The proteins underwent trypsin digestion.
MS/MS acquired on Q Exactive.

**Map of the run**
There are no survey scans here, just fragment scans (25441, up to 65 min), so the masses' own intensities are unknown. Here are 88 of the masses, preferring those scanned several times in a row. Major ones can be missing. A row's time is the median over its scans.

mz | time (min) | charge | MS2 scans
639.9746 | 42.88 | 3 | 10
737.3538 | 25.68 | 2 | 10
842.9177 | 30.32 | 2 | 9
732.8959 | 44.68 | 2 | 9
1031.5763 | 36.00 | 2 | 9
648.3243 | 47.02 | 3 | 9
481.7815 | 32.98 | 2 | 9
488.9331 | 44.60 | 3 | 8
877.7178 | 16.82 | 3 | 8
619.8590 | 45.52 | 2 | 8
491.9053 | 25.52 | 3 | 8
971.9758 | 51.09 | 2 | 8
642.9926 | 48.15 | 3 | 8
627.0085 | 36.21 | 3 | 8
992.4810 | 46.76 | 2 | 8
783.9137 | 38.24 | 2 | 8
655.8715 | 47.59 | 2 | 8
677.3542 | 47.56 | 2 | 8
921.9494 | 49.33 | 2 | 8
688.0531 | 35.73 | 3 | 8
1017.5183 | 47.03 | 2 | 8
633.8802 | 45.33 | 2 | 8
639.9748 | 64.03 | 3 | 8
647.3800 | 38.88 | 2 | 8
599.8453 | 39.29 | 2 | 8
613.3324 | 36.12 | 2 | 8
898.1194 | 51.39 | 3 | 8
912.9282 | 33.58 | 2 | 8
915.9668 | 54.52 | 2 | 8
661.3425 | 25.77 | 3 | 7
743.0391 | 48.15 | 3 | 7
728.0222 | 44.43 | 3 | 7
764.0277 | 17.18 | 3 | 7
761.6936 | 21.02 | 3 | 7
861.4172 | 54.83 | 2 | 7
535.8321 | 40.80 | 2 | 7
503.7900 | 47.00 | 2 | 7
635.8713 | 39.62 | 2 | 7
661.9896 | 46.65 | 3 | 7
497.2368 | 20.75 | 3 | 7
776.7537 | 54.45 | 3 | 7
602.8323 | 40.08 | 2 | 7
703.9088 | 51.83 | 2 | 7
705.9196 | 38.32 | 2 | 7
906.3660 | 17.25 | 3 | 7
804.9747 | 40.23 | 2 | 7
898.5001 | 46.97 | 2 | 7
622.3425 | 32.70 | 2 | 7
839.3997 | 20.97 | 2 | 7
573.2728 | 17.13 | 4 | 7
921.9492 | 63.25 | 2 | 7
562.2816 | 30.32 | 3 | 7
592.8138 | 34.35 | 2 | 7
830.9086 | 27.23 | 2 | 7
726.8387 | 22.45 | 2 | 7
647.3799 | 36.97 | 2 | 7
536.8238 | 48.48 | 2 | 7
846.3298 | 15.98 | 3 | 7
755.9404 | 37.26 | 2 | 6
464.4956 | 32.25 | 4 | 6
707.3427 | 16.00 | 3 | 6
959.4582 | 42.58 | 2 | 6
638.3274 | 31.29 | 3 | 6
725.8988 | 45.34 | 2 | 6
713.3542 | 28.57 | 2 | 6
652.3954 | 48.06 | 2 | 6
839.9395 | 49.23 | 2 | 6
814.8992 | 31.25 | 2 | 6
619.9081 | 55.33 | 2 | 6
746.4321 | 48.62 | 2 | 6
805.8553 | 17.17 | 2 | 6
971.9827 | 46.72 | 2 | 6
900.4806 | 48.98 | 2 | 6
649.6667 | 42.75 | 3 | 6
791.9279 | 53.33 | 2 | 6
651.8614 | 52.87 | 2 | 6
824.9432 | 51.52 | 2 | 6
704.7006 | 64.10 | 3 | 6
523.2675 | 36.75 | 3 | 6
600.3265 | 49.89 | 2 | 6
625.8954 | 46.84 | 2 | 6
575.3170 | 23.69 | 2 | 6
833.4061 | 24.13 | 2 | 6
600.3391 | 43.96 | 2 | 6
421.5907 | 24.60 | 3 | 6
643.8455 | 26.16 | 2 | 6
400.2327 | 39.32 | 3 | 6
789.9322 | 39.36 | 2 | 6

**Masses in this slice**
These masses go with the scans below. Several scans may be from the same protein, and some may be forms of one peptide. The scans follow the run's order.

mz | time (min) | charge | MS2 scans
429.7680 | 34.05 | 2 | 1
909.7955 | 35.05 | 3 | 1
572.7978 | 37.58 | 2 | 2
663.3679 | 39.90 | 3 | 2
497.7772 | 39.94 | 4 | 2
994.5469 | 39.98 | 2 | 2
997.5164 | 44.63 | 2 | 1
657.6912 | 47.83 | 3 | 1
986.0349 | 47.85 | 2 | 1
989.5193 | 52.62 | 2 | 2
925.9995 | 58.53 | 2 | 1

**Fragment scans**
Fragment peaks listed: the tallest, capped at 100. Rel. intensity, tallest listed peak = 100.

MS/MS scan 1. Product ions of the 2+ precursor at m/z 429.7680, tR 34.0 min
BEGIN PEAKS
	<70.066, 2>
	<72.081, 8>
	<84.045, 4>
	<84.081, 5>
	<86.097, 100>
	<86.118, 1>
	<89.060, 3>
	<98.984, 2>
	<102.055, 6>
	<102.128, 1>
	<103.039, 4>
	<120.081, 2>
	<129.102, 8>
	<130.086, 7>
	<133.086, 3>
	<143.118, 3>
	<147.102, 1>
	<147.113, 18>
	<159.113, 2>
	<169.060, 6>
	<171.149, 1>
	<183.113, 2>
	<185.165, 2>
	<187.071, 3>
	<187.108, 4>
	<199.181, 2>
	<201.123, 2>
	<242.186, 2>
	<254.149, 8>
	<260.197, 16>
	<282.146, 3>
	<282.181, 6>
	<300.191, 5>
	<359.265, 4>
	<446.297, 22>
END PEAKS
Proposed sequence: EGILSVIK [confident, 99%]
Fragment ions:
mz,ion
72.081,imm V
84.045,imm E-H2O
84.081,imm K-NH3
86.097,imm L/I
102.055,a1
129.102,y1-H2O
130.086,y1-NH3
147.113,y1
159.113,SV-CO internal
169.060,b2-H2O
183.113,LS-H2O internal
187.071,b2
187.108,SV internal
201.123,LS internal
242.186,y2-H2O
260.197,y2
282.146,b3-H2O
282.181,LSV-H2O internal
300.191,LSV internal
359.265,y3
446.297,y4

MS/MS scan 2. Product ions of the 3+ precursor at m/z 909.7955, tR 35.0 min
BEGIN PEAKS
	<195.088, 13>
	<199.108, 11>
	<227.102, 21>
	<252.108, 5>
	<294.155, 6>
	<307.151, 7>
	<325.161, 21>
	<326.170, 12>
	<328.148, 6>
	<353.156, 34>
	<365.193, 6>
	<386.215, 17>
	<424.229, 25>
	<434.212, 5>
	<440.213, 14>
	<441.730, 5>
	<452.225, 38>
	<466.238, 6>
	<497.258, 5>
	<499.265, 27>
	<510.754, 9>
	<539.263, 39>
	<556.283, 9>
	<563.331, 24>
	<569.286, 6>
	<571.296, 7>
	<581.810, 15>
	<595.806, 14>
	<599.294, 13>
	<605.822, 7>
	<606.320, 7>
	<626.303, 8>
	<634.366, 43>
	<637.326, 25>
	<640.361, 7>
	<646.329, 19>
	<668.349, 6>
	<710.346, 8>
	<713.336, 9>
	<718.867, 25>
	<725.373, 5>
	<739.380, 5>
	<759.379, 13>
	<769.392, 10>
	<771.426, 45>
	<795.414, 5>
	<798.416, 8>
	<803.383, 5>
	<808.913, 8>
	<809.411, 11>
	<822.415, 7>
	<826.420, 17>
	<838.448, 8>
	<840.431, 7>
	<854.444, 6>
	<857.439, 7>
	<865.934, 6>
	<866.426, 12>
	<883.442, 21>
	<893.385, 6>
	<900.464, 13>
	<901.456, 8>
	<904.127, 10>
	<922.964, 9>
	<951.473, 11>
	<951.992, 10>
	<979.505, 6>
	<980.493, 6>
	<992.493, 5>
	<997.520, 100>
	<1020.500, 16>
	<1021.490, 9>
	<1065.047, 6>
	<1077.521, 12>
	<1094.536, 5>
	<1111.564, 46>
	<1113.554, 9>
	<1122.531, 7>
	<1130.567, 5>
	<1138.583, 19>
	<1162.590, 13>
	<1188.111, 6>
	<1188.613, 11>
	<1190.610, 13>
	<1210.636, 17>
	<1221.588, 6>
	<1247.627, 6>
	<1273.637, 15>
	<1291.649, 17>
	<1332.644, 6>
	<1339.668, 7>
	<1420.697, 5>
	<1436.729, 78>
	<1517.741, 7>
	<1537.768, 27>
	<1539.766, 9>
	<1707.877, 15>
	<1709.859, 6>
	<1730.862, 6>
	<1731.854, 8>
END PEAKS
Proposed sequence: GTGHVFNLGHGITPEVNPEHAGAFLR [confident, 99%]
Fragment ions:
mz,ion
195.088,GH internal
199.108,TP internal
227.102,PE internal
252.108,GHG internal
294.155,GHV internal
325.161,a4
326.170,PEV internal
328.148,TPE internal
353.156,b4
365.193,LGHG internal
386.215,y7++
424.229,a5
434.212,b5-H2O
440.213,PEVN internal
441.730,y8-H2O++
452.225,b5
499.265,y9++
510.754,b10++
539.263,b11++
556.283,y10++
563.331,y5
571.296,a6
595.806,b12++
599.294,b6
605.822,y11++
606.320,y11++ isotope
634.366,y6
637.326,b13-H2O++
646.329,b13++
710.346,y13-NH3++
713.336,b7
718.867,y13++
759.379,b15++
769.392,y14++
771.426,y7
808.913,b16++
809.411,b16++ isotope
826.420,b8
854.444,y16++
865.934,b17++
883.442,b9
900.464,y8
904.127,prec-NH3+++
922.964,y17++
951.473,y18++
979.505,y9-H2O
980.493,y9-NH3
997.520,y9
1020.500,b10
1065.047,y20++
1077.521,b11
1094.536,y10-NH3
1111.564,y10
1138.583,y21++
1188.111,y22++
1188.613,y22++ isotope
1190.610,b12
1210.636,y11
1247.627,y23-H2O++
1273.637,b13-H2O
1291.649,b13
1339.668,y12
1436.729,y13
1517.741,b15
1537.768,y14
1707.877,y16
1730.862,b17
1731.854,b17 isotope

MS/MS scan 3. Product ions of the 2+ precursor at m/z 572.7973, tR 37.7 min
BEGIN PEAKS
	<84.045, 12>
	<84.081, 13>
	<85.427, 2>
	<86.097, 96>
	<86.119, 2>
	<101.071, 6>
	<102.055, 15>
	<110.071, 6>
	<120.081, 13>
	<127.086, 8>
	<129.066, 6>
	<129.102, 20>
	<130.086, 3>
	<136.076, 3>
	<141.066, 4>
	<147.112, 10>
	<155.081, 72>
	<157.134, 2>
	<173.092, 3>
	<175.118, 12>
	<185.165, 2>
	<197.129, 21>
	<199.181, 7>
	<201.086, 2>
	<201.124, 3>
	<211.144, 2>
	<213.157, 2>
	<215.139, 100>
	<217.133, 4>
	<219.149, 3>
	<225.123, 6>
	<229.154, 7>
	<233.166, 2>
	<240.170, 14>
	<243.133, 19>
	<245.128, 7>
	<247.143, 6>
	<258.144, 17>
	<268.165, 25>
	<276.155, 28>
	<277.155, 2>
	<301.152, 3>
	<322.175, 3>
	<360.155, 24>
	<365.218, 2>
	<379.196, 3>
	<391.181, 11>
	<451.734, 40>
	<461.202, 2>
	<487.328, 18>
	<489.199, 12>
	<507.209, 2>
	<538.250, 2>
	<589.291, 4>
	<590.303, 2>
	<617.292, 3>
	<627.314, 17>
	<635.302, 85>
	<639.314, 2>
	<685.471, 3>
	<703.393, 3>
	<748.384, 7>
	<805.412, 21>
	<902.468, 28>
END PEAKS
Proposed sequence: ELPGLPFDEK [confident, 99%]
Fragment ions:
mz,ion
84.045,imm E-H2O
84.081,imm K-NH3
86.097,imm L/I
102.055,a1
120.081,imm F
127.086,PG-CO internal
129.102,y1-H2O
130.086,y1-NH3
147.112,y1
155.081,PG internal
211.144,LP internal
215.139,a2
217.133,PF-CO internal
225.123,b2-H2O
243.133,b2
245.128,PF internal
258.144,y2-H2O
268.165,LPG internal
276.155,y2
322.175,b3-H2O
360.155,PFD internal
365.218,PGLP internal
379.196,b4-H2O
391.181,y3
451.734,y8++
489.199,PFDE internal
538.250,y4
617.292,y5-H2O
627.314,PGLPFD internal
635.302,y5
748.384,y6
805.412,y7
902.468,y8

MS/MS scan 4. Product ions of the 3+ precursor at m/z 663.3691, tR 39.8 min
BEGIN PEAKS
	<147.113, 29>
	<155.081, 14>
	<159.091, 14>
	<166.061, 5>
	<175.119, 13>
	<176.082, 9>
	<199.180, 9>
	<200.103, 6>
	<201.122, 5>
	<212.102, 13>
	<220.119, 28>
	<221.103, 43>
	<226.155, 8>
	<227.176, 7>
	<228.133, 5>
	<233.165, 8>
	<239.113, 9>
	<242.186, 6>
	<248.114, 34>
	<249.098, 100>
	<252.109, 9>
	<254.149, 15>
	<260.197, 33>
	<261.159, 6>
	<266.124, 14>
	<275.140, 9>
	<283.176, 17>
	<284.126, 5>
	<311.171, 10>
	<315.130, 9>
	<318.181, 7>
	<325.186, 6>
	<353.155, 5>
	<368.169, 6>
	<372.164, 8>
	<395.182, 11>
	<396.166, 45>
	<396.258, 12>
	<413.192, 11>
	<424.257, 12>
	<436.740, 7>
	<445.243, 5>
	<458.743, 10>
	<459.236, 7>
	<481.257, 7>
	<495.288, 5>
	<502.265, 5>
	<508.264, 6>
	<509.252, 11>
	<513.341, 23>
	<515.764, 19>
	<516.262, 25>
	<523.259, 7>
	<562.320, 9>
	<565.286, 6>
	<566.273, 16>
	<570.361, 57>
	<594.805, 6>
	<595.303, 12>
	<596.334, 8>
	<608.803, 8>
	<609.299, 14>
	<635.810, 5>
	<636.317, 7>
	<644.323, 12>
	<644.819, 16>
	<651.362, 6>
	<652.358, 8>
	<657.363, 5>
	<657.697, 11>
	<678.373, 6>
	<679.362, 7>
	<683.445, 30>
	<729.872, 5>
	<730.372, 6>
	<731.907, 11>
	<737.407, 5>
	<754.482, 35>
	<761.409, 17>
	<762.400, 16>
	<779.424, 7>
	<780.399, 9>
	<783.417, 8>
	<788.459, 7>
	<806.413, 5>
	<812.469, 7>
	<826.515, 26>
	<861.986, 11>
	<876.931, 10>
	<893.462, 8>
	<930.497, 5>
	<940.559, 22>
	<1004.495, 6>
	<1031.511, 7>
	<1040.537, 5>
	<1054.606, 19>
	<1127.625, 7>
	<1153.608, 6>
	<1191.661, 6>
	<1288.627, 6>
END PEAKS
Proposed sequence: QHFLGLTHNWAIGPGVLK [confident, 99%]
Fragment ions:
mz,ion
147.113,y1
155.081,GP internal
159.091,imm W
212.102,GPG internal
221.103,TH-H2O internal
233.165,FL-CO internal
239.113,TH internal
242.186,y2-H2O
248.114,b2-H2O
249.098,b2-NH3
252.109,HN internal
254.149,PGV internal
260.197,y2
261.159,FL internal
266.124,b2
311.171,GPGV internal
318.181,FLG internal
325.186,IGPG internal
353.155,THN internal
372.164,NWA internal
395.182,b3-H2O
396.166,b3-NH3
413.192,b3
458.743,b8-H2O++
459.236,b8-NH3++
508.264,b4-H2O
509.252,b4-NH3
513.341,y5
515.764,b9-H2O++
516.262,b9-H2O++ isotope
565.286,b5-H2O
566.273,b5-NH3
570.361,y6
596.334,y11++
608.803,b10-H2O++
609.299,b10-NH3++
644.323,b11-H2O++
644.819,b11-NH3++
657.363,prec-H2O+++
657.697,prec-NH3+++
678.373,b6-H2O
679.362,b6-NH3
683.445,y7
729.872,b13-NH3++
730.372,b13-NH3++ isotope
731.907,y14++
754.482,y8
779.424,b7-H2O
780.399,b7-NH3
788.459,y15++
806.413,b15-H2O++
861.986,y16++
940.559,y9
1031.511,b9-NH3
1054.606,y10
1191.661,y11
1288.627,b11-NH3

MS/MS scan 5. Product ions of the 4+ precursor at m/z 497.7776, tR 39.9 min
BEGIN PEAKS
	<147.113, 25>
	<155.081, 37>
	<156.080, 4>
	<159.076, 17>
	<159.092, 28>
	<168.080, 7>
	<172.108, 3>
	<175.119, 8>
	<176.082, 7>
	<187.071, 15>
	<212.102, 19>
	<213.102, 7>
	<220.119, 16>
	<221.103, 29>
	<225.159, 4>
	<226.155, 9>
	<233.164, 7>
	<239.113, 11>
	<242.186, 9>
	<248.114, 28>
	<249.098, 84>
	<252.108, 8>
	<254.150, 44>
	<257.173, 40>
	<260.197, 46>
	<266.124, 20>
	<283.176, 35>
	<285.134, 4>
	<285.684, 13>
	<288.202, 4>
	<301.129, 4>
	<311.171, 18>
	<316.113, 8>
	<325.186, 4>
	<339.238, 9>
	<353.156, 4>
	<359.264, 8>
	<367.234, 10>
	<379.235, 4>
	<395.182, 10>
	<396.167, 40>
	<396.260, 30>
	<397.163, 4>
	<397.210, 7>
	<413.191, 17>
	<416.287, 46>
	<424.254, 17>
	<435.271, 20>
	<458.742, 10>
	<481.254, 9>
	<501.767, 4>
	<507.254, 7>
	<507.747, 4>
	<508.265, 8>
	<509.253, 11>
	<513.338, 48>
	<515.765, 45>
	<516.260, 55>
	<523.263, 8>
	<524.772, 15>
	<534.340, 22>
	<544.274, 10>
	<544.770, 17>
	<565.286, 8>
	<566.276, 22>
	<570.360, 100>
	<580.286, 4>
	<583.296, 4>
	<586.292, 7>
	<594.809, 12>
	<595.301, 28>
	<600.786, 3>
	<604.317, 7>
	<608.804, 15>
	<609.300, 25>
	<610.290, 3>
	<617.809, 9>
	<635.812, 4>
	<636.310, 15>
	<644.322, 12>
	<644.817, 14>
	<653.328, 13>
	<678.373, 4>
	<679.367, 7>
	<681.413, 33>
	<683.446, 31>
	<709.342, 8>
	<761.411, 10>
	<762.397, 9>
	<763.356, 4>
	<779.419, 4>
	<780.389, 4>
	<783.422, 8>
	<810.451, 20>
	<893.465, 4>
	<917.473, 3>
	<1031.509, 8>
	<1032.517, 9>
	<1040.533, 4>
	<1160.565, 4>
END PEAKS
Same neutral mass as scan 4, at another charge and at about the same time. The peaks in common include scan 4's b2, b3, y1, y2, y5, y6 and y7.
Proposed sequence: QHFLGLTHNWAIGPGVLK [confident, 99%]
Fragment ions:
mz,ion
147.113,y1
155.081,GP internal
159.092,imm W
212.102,GPG internal
221.103,TH-H2O internal
239.113,TH internal
242.186,y2-H2O
248.114,b2-H2O
249.098,b2-NH3
252.108,HN internal
254.150,PGV internal
257.173,y5++
260.197,y2
266.124,b2
285.134,HF internal
285.684,y6++
301.129,NW internal
311.171,GPGV internal
325.186,IGPG internal
353.156,THN internal
359.264,y3
367.234,PGVL internal
395.182,b3-H2O
396.167,b3-NH3
413.191,b3
416.287,y4
458.742,b8-H2O++
508.265,b4-H2O
509.253,b4-NH3
513.338,y5
515.765,b9-H2O++
516.260,b9-NH3++
524.772,b9++
565.286,b5-H2O
566.276,b5-NH3
570.360,y6
583.296,b5
608.804,b10-H2O++
609.300,b10-NH3++
617.809,b10++
644.322,b11-H2O++
644.817,b11-NH3++
653.328,b11++
678.373,b6-H2O
683.446,y7
779.419,b7-H2O
1031.509,b9-NH3
1032.517,b9-NH3 isotope
Probably co-isolated: DAEFVFIR (2+), giving y1 175.119, b2 187.071, y2 288.202, b3 316.113, y3 435.271, y4 534.340, y6 810.451

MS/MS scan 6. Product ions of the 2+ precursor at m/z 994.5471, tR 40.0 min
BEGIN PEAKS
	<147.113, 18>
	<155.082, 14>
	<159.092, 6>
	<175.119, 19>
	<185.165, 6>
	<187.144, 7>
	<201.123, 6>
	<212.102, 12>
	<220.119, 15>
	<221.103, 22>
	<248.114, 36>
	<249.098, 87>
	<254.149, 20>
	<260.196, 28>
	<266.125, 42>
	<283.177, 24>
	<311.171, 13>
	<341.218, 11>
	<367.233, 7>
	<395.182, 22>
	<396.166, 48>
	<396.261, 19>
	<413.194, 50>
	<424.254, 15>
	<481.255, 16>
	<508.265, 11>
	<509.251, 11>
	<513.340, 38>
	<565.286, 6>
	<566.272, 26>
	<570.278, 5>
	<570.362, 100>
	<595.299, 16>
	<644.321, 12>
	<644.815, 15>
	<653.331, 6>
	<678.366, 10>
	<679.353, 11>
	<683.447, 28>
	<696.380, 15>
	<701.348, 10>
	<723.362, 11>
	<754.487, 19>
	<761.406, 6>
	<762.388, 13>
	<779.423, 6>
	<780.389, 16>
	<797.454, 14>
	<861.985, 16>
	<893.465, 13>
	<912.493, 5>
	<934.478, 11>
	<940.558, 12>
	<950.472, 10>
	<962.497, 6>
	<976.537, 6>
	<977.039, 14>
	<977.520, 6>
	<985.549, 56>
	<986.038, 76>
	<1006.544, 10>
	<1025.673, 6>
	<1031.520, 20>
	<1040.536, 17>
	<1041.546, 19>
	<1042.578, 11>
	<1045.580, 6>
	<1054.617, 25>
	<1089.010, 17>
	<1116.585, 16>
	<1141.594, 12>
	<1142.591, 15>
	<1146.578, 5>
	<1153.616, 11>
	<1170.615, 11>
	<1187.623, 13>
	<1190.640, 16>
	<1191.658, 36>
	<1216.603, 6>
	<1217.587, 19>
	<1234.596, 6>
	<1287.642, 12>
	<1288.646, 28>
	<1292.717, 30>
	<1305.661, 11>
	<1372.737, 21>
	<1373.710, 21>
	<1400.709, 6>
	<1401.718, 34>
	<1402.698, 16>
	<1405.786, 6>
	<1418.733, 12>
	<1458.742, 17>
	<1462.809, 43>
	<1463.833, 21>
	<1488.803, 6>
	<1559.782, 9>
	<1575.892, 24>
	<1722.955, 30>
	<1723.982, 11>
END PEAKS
The same neutral mass as scan 5, at another charge and at about the same time. Shared peaks include that scan's b2, b3, b11++, y1, y2, y5, y6 and y7.
Proposed sequence: QHFLGLTHNWAIGPGVLK [confident, 99%]
Fragment ions:
mz,ion
147.113,y1
155.082,GP internal
159.092,imm W
212.102,GPG internal
248.114,b2-H2O
249.098,b2-NH3
254.149,PGV internal
260.196,y2
266.125,b2
311.171,GPGV internal
367.233,PGVL internal
395.182,b3-H2O
396.166,b3-NH3
413.194,b3
508.265,b4-H2O
509.251,b4-NH3
513.340,y5
565.286,b5-H2O
566.272,b5-NH3
570.362,y6
644.321,b11-H2O++
644.815,b11-NH3++
653.331,b11++
678.366,b6-H2O
679.353,b6-NH3
683.447,y7
696.380,b6
701.348,b12-NH3++
754.487,y8
779.423,b7-H2O
780.389,b7-NH3
861.985,y16++
912.493,b17-H2O++
934.478,b8
940.558,y9
985.549,prec-H2O++
986.038,prec-NH3++
1031.520,b9-NH3
1054.617,y10
1191.658,y11
1216.603,b10-H2O
1217.587,b10-NH3
1234.596,b10
1287.642,b11-H2O
1288.646,b11-NH3
1292.717,y12
1305.661,b11
1400.709,b12-H2O
1401.718,b12-NH3
1405.786,y13
1418.733,b12
1458.742,b13-NH3
1462.809,y14
1575.892,y15
1722.955,y16

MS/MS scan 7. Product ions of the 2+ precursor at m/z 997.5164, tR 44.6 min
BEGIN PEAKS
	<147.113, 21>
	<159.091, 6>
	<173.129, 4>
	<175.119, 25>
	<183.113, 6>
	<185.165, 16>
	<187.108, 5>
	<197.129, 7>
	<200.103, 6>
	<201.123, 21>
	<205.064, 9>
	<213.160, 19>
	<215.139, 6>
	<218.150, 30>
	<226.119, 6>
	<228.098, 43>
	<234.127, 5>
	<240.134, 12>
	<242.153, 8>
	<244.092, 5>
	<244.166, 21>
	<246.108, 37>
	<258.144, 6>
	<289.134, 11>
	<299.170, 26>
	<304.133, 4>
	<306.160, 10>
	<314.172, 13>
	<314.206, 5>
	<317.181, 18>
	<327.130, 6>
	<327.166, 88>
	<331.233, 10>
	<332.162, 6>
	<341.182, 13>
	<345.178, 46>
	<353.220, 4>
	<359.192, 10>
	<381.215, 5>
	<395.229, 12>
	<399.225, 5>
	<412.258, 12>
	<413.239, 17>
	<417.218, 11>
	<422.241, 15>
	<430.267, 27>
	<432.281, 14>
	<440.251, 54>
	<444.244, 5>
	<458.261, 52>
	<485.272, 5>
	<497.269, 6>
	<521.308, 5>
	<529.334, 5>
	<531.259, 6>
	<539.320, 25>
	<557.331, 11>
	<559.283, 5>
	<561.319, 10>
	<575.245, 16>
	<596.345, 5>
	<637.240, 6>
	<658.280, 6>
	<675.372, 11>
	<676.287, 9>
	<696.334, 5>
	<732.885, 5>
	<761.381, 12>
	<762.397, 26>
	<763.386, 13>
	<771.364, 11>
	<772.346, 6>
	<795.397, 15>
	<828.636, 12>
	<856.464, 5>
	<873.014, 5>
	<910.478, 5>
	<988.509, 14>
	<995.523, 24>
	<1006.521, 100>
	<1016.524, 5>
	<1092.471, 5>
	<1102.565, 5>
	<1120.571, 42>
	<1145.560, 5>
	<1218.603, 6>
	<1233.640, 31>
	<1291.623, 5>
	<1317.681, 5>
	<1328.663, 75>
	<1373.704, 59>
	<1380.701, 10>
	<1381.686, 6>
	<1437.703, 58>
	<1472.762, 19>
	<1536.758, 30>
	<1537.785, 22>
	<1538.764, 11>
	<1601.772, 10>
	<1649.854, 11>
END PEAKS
Proposed sequence: SGTVLVGM(ox)LNPFSNETIAK [confident, 99%]
Fragment ions:
mz,ion
147.113,y1
185.165,VL-CO internal
197.129,TI-H2O internal
201.123,y2-NH3
205.064,GM(ox) internal
213.160,VL internal
215.139,TI internal
218.150,y2
228.098,b3-H2O
240.134,GTV-H2O internal
244.092,NE internal
246.108,b3
258.144,GTV internal
304.133,VGM(ox) internal
314.206,y3-NH3
317.181,a4
327.166,b4-H2O
331.233,y3
332.162,PFS internal
345.178,b4
417.218,LVGM(ox) internal
430.267,a5
432.281,y4
440.251,b5-H2O
458.261,b5
529.334,a6
539.320,b6-H2O
557.331,b6
561.319,y5
575.245,PFSNE internal
596.345,b7-H2O
675.372,y6
761.381,b8
762.397,y7
856.464,b9-H2O
988.509,b10
1006.521,y9
1102.565,y10-H2O
1120.571,y10
1233.640,y11
1373.704,y13-CH4SO
1380.701,y12
1437.703,y13
1536.758,y14
1649.854,y15

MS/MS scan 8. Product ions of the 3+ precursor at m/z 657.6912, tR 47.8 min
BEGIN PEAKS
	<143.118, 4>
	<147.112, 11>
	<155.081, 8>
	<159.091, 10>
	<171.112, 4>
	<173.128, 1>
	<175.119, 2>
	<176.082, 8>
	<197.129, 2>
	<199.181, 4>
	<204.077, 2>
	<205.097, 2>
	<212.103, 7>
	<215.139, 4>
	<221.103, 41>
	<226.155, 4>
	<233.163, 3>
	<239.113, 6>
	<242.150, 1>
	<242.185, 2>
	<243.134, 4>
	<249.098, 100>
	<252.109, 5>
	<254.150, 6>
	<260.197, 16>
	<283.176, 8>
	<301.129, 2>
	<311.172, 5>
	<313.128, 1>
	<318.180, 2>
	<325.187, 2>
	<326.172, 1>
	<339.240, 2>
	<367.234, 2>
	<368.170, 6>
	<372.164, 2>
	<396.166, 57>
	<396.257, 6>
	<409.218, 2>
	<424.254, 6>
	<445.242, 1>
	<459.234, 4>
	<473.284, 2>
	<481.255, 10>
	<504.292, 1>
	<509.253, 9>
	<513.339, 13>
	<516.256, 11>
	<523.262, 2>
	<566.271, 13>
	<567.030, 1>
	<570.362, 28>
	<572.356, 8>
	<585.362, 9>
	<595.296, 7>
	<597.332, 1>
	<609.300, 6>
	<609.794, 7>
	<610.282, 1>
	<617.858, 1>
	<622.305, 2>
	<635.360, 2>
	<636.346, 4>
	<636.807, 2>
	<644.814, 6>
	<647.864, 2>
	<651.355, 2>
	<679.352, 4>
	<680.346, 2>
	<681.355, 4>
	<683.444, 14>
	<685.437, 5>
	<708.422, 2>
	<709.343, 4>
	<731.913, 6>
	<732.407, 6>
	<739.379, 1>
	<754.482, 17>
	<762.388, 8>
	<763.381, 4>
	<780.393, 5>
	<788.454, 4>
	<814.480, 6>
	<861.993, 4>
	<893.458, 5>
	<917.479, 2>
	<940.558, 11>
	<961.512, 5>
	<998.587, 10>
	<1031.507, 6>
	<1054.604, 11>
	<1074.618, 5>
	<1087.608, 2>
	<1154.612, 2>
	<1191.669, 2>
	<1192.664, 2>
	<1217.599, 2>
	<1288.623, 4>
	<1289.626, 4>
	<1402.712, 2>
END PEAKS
Against scan 6, the neutral mass is about 17.03 Da lighter. Recurring here: scan 6's y5, y6, y7, y8, y9, y10, y11 and y16++. Shifted by that mass, divided by the ion's charge: scan 6's b2 to 249.098, b3 to 396.166, b6 to 679.352, b11 to 1288.623, b11++ to 644.814.
Proposed sequence: (pyro)-QHFLGLTHNWAIGPGVLK [confident, 99%]
Fragment ions:
mz,ion
143.118,LG-CO internal
147.112,y1
155.081,GP internal
159.091,imm W
171.112,LG internal
197.129,LT-H2O internal
212.103,GPG internal
215.139,LT internal
221.103,a2
239.113,TH internal
242.150,AIG internal
242.185,y2-H2O
249.098,b2
252.109,HN internal
254.150,PGV internal
260.197,y2
301.129,NW internal
311.172,GPGV internal
318.180,FLG internal
325.187,IGPG internal
367.234,PGVL internal
368.170,a3
372.164,NWA internal
396.166,b3
409.218,GLTH internal
459.234,b8++
481.255,a4
509.253,b4
513.339,y5
516.256,b9++
566.271,b5
570.362,y6
609.300,b10++
644.814,b11++
679.352,b6
683.444,y7
731.913,y14++
754.482,y8
762.388,b7-H2O
763.381,b7-NH3
788.454,y15++
861.993,y16++
940.558,y9
1031.507,b9
1054.604,y10
1191.669,y11
1192.664,y11 isotope
1217.599,b10
1288.623,b11
1289.626,b11 isotope

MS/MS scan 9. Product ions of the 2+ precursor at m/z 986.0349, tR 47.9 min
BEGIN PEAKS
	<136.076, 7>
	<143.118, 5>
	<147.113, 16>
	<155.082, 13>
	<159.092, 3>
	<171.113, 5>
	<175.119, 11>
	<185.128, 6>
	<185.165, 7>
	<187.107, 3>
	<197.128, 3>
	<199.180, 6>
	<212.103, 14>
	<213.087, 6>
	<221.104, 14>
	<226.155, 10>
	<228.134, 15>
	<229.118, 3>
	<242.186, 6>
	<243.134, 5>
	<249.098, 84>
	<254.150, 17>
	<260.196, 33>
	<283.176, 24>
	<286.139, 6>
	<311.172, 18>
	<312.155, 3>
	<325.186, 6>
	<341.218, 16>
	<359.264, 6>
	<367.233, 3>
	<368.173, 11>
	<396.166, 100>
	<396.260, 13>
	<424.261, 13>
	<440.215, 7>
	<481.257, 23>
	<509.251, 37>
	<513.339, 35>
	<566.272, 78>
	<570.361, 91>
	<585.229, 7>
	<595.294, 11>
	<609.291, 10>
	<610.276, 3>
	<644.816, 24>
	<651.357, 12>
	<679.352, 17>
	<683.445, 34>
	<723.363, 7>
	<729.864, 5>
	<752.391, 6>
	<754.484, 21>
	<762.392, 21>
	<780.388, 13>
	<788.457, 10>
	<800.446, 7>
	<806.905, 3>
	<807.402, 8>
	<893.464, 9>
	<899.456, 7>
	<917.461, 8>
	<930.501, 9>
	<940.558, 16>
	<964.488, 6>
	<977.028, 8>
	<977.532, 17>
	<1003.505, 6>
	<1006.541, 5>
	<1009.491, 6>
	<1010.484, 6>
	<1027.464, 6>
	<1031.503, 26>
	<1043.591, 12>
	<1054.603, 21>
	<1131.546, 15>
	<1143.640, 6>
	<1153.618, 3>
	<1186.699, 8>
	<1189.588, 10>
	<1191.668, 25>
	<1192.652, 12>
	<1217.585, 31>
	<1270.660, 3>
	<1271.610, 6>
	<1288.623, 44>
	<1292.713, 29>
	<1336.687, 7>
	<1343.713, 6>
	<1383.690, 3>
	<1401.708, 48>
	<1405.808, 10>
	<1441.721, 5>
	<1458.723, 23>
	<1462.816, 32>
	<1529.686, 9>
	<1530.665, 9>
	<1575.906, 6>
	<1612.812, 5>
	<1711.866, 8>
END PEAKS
Same neutral mass as scan 8, at another charge and at about the same time. Recurring here: that scan's y5, y6, y7, y8, y9, y10, y11 and y15++.
Proposed sequence: (pyro)-QHFLGLTHNWAIGPGVLK [confident, 99%]
Fragment ions:
mz,ion
143.118,LG-CO internal
147.113,y1
155.082,GP internal
159.092,imm W
171.113,LG internal
185.128,AI internal
212.103,GPG internal
221.104,a2
242.186,y2-H2O
249.098,b2
254.150,PGV internal
260.196,y2
311.172,GPGV internal
325.186,IGPG internal
359.264,y3
367.233,PGVL internal
368.173,a3
396.166,b3
481.257,a4
509.251,b4
513.339,y5
566.272,b5
570.361,y6
609.291,b10++
644.816,b11++
651.357,a6
679.352,b6
683.445,y7
729.864,b13++
754.484,y8
762.392,b7-H2O
788.457,y15++
806.905,b15++
899.456,b8-H2O
917.461,b8
940.558,y9
977.028,prec-H2O++
977.532,prec-NH3++
1003.505,a9
1031.503,b9
1054.603,y10
1189.588,a10
1191.668,y11
1217.585,b10
1288.623,b11
1292.713,y12
1383.690,b12-H2O
1401.708,b12
1405.808,y13
1458.723,b13
1462.816,y14
1575.906,y15
1612.812,b15
1711.866,b16

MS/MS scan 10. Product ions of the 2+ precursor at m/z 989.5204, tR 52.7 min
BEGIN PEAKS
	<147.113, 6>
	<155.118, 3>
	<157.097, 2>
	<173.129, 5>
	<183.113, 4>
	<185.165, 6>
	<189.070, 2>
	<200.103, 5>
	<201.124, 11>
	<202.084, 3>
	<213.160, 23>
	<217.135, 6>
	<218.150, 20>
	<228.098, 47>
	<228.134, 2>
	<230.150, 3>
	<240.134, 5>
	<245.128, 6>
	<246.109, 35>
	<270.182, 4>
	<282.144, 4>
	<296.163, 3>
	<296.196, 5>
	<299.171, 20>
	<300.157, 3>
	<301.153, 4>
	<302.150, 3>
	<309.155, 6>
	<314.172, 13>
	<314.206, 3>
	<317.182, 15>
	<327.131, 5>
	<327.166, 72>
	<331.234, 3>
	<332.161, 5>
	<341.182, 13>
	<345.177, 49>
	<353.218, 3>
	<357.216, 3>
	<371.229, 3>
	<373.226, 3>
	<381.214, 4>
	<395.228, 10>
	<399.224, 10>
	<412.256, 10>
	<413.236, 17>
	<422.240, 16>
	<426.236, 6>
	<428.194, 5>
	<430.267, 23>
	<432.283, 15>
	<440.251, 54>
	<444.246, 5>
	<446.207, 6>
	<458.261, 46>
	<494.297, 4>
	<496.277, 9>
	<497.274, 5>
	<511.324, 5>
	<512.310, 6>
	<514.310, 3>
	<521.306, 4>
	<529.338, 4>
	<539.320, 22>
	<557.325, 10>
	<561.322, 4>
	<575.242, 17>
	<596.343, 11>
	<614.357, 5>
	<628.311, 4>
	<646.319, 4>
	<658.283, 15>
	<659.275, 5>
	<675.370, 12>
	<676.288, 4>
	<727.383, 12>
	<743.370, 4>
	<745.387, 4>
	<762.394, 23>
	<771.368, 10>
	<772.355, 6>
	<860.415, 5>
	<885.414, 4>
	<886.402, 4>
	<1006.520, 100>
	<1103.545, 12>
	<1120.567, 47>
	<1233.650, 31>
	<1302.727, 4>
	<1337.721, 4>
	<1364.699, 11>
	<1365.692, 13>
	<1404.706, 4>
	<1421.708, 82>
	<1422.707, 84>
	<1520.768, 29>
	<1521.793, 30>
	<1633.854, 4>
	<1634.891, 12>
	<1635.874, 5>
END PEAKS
Compared with scan 7, the neutral mass is about 15.99 Da lighter. Shared peaks include scan 7's y3, y4, y5, y6, y7, y9, y10 and y11. Moved by the same mass: that scan's b8 to 745.387, y12 to 1364.699, y13 to 1421.708, y14 to 1520.768, y15 to 1633.854.
Proposed sequence: SGTVLVGMLNPFSNETIAK [confident, 99%]
Fragment ions:
mz,ion
147.113,y1
157.097,VG internal
185.165,VL-CO internal
189.070,GM internal
201.124,y2-NH3
202.084,SN internal
213.160,VL internal
217.135,PF-CO internal
218.150,y2
228.098,b3-H2O
228.134,LN internal
245.128,PF internal
246.109,b3
270.182,LVG internal
314.206,y3-NH3
317.182,a4
327.166,b4-H2O
331.234,y3
332.161,PFS internal
345.177,b4
371.229,GTVL internal
430.267,a5
432.283,y4
440.251,b5-H2O
446.207,NPFS internal
458.261,b5
529.338,a6
539.320,b6-H2O
557.325,b6
561.322,y5
575.242,PFSNE internal
596.343,b7-H2O
614.357,b7
675.370,y6
727.383,b8-H2O
745.387,b8
762.394,y7
1006.520,y9
1103.545,y10-NH3
1120.567,y10
1233.650,y11
1364.699,y12
1365.692,y12 isotope
1404.706,y13-NH3
1421.708,y13
1422.707,y13 isotope
1520.768,y14
1633.854,y15

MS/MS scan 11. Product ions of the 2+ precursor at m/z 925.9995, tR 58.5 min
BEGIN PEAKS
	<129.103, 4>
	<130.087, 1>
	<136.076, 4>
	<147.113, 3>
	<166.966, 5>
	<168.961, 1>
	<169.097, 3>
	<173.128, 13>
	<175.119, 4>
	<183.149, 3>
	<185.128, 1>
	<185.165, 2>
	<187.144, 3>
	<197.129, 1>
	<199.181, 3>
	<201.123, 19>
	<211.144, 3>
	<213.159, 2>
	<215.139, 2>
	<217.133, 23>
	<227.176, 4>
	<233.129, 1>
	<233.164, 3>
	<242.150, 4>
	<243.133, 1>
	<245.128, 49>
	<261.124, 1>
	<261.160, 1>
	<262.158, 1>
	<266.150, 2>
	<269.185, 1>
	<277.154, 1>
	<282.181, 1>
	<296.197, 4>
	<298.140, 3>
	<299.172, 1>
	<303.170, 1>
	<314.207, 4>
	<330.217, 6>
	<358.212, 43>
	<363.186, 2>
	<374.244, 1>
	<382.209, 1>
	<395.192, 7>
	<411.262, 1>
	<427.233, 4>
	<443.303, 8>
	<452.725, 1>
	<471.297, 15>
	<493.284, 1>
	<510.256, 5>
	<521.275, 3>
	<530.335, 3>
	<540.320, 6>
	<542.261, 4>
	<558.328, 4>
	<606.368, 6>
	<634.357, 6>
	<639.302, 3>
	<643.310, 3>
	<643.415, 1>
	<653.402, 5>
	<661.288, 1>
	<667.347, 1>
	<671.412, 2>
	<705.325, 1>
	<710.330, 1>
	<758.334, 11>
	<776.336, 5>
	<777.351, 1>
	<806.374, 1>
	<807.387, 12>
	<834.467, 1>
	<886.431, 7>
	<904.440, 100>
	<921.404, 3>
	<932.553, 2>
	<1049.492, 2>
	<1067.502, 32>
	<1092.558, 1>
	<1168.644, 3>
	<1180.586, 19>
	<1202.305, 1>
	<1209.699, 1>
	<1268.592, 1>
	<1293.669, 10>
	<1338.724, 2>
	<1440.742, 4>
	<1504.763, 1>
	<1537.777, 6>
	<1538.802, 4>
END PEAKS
Proposed sequence: SLLPFIIYPPAEFTDK [confident, 99%]
Fragment ions:
mz,ion
129.103,y1-H2O
130.087,y1-NH3
136.076,imm Y
147.113,y1
169.097,PA internal
173.128,a2
183.149,LP-CO internal
199.181,LL-CO internal
201.123,b2
211.144,LP internal
217.133,PF-CO internal
227.176,LL internal
233.129,YP-CO internal
233.164,FI-CO internal
245.128,PF internal
261.124,YP internal
261.160,FI internal
266.150,PPA internal
277.154,IY internal
296.197,b3-H2O
298.140,PAE internal
314.207,b3
358.212,LPF internal
363.186,y3
374.244,FII internal
395.192,PPAE internal
411.262,b4
452.725,y8++
471.297,LLPF internal
510.256,y4
530.335,a5
540.320,b5-H2O
542.261,PPAEF internal
558.328,b5
634.357,PFIIY internal
639.302,y5
643.310,PPAEFT internal
643.415,a6
653.402,b6-H2O
671.412,b6
710.330,y6
807.387,y7
886.431,y8-H2O
904.440,y8
1049.492,y9-H2O
1067.502,y9
1180.586,y10
1293.669,y11
1440.742,y12
1537.777,y13

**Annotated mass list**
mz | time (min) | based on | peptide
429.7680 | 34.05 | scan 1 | EGILSVIK
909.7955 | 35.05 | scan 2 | GTGHVFNLGHGITPEVNPEHAGAFLR
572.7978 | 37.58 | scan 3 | ELPGLPFDEK
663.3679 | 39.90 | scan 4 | QHFLGLTHNWAIGPGVLK
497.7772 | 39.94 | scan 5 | QHFLGLTHNWAIGPGVLK
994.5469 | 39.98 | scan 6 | QHFLGLTHNWAIGPGVLK
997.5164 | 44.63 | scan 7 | SGTVLVGM(ox)LNPFSNETIAK
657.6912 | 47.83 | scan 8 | (pyro)-QHFLGLTHNWAIGPGVLK
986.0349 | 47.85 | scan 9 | (pyro)-QHFLGLTHNWAIGPGVLK
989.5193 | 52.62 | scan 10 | SGTVLVGMLNPFSNETIAK
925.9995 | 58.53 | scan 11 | SLLPFIIYPPAEFTDK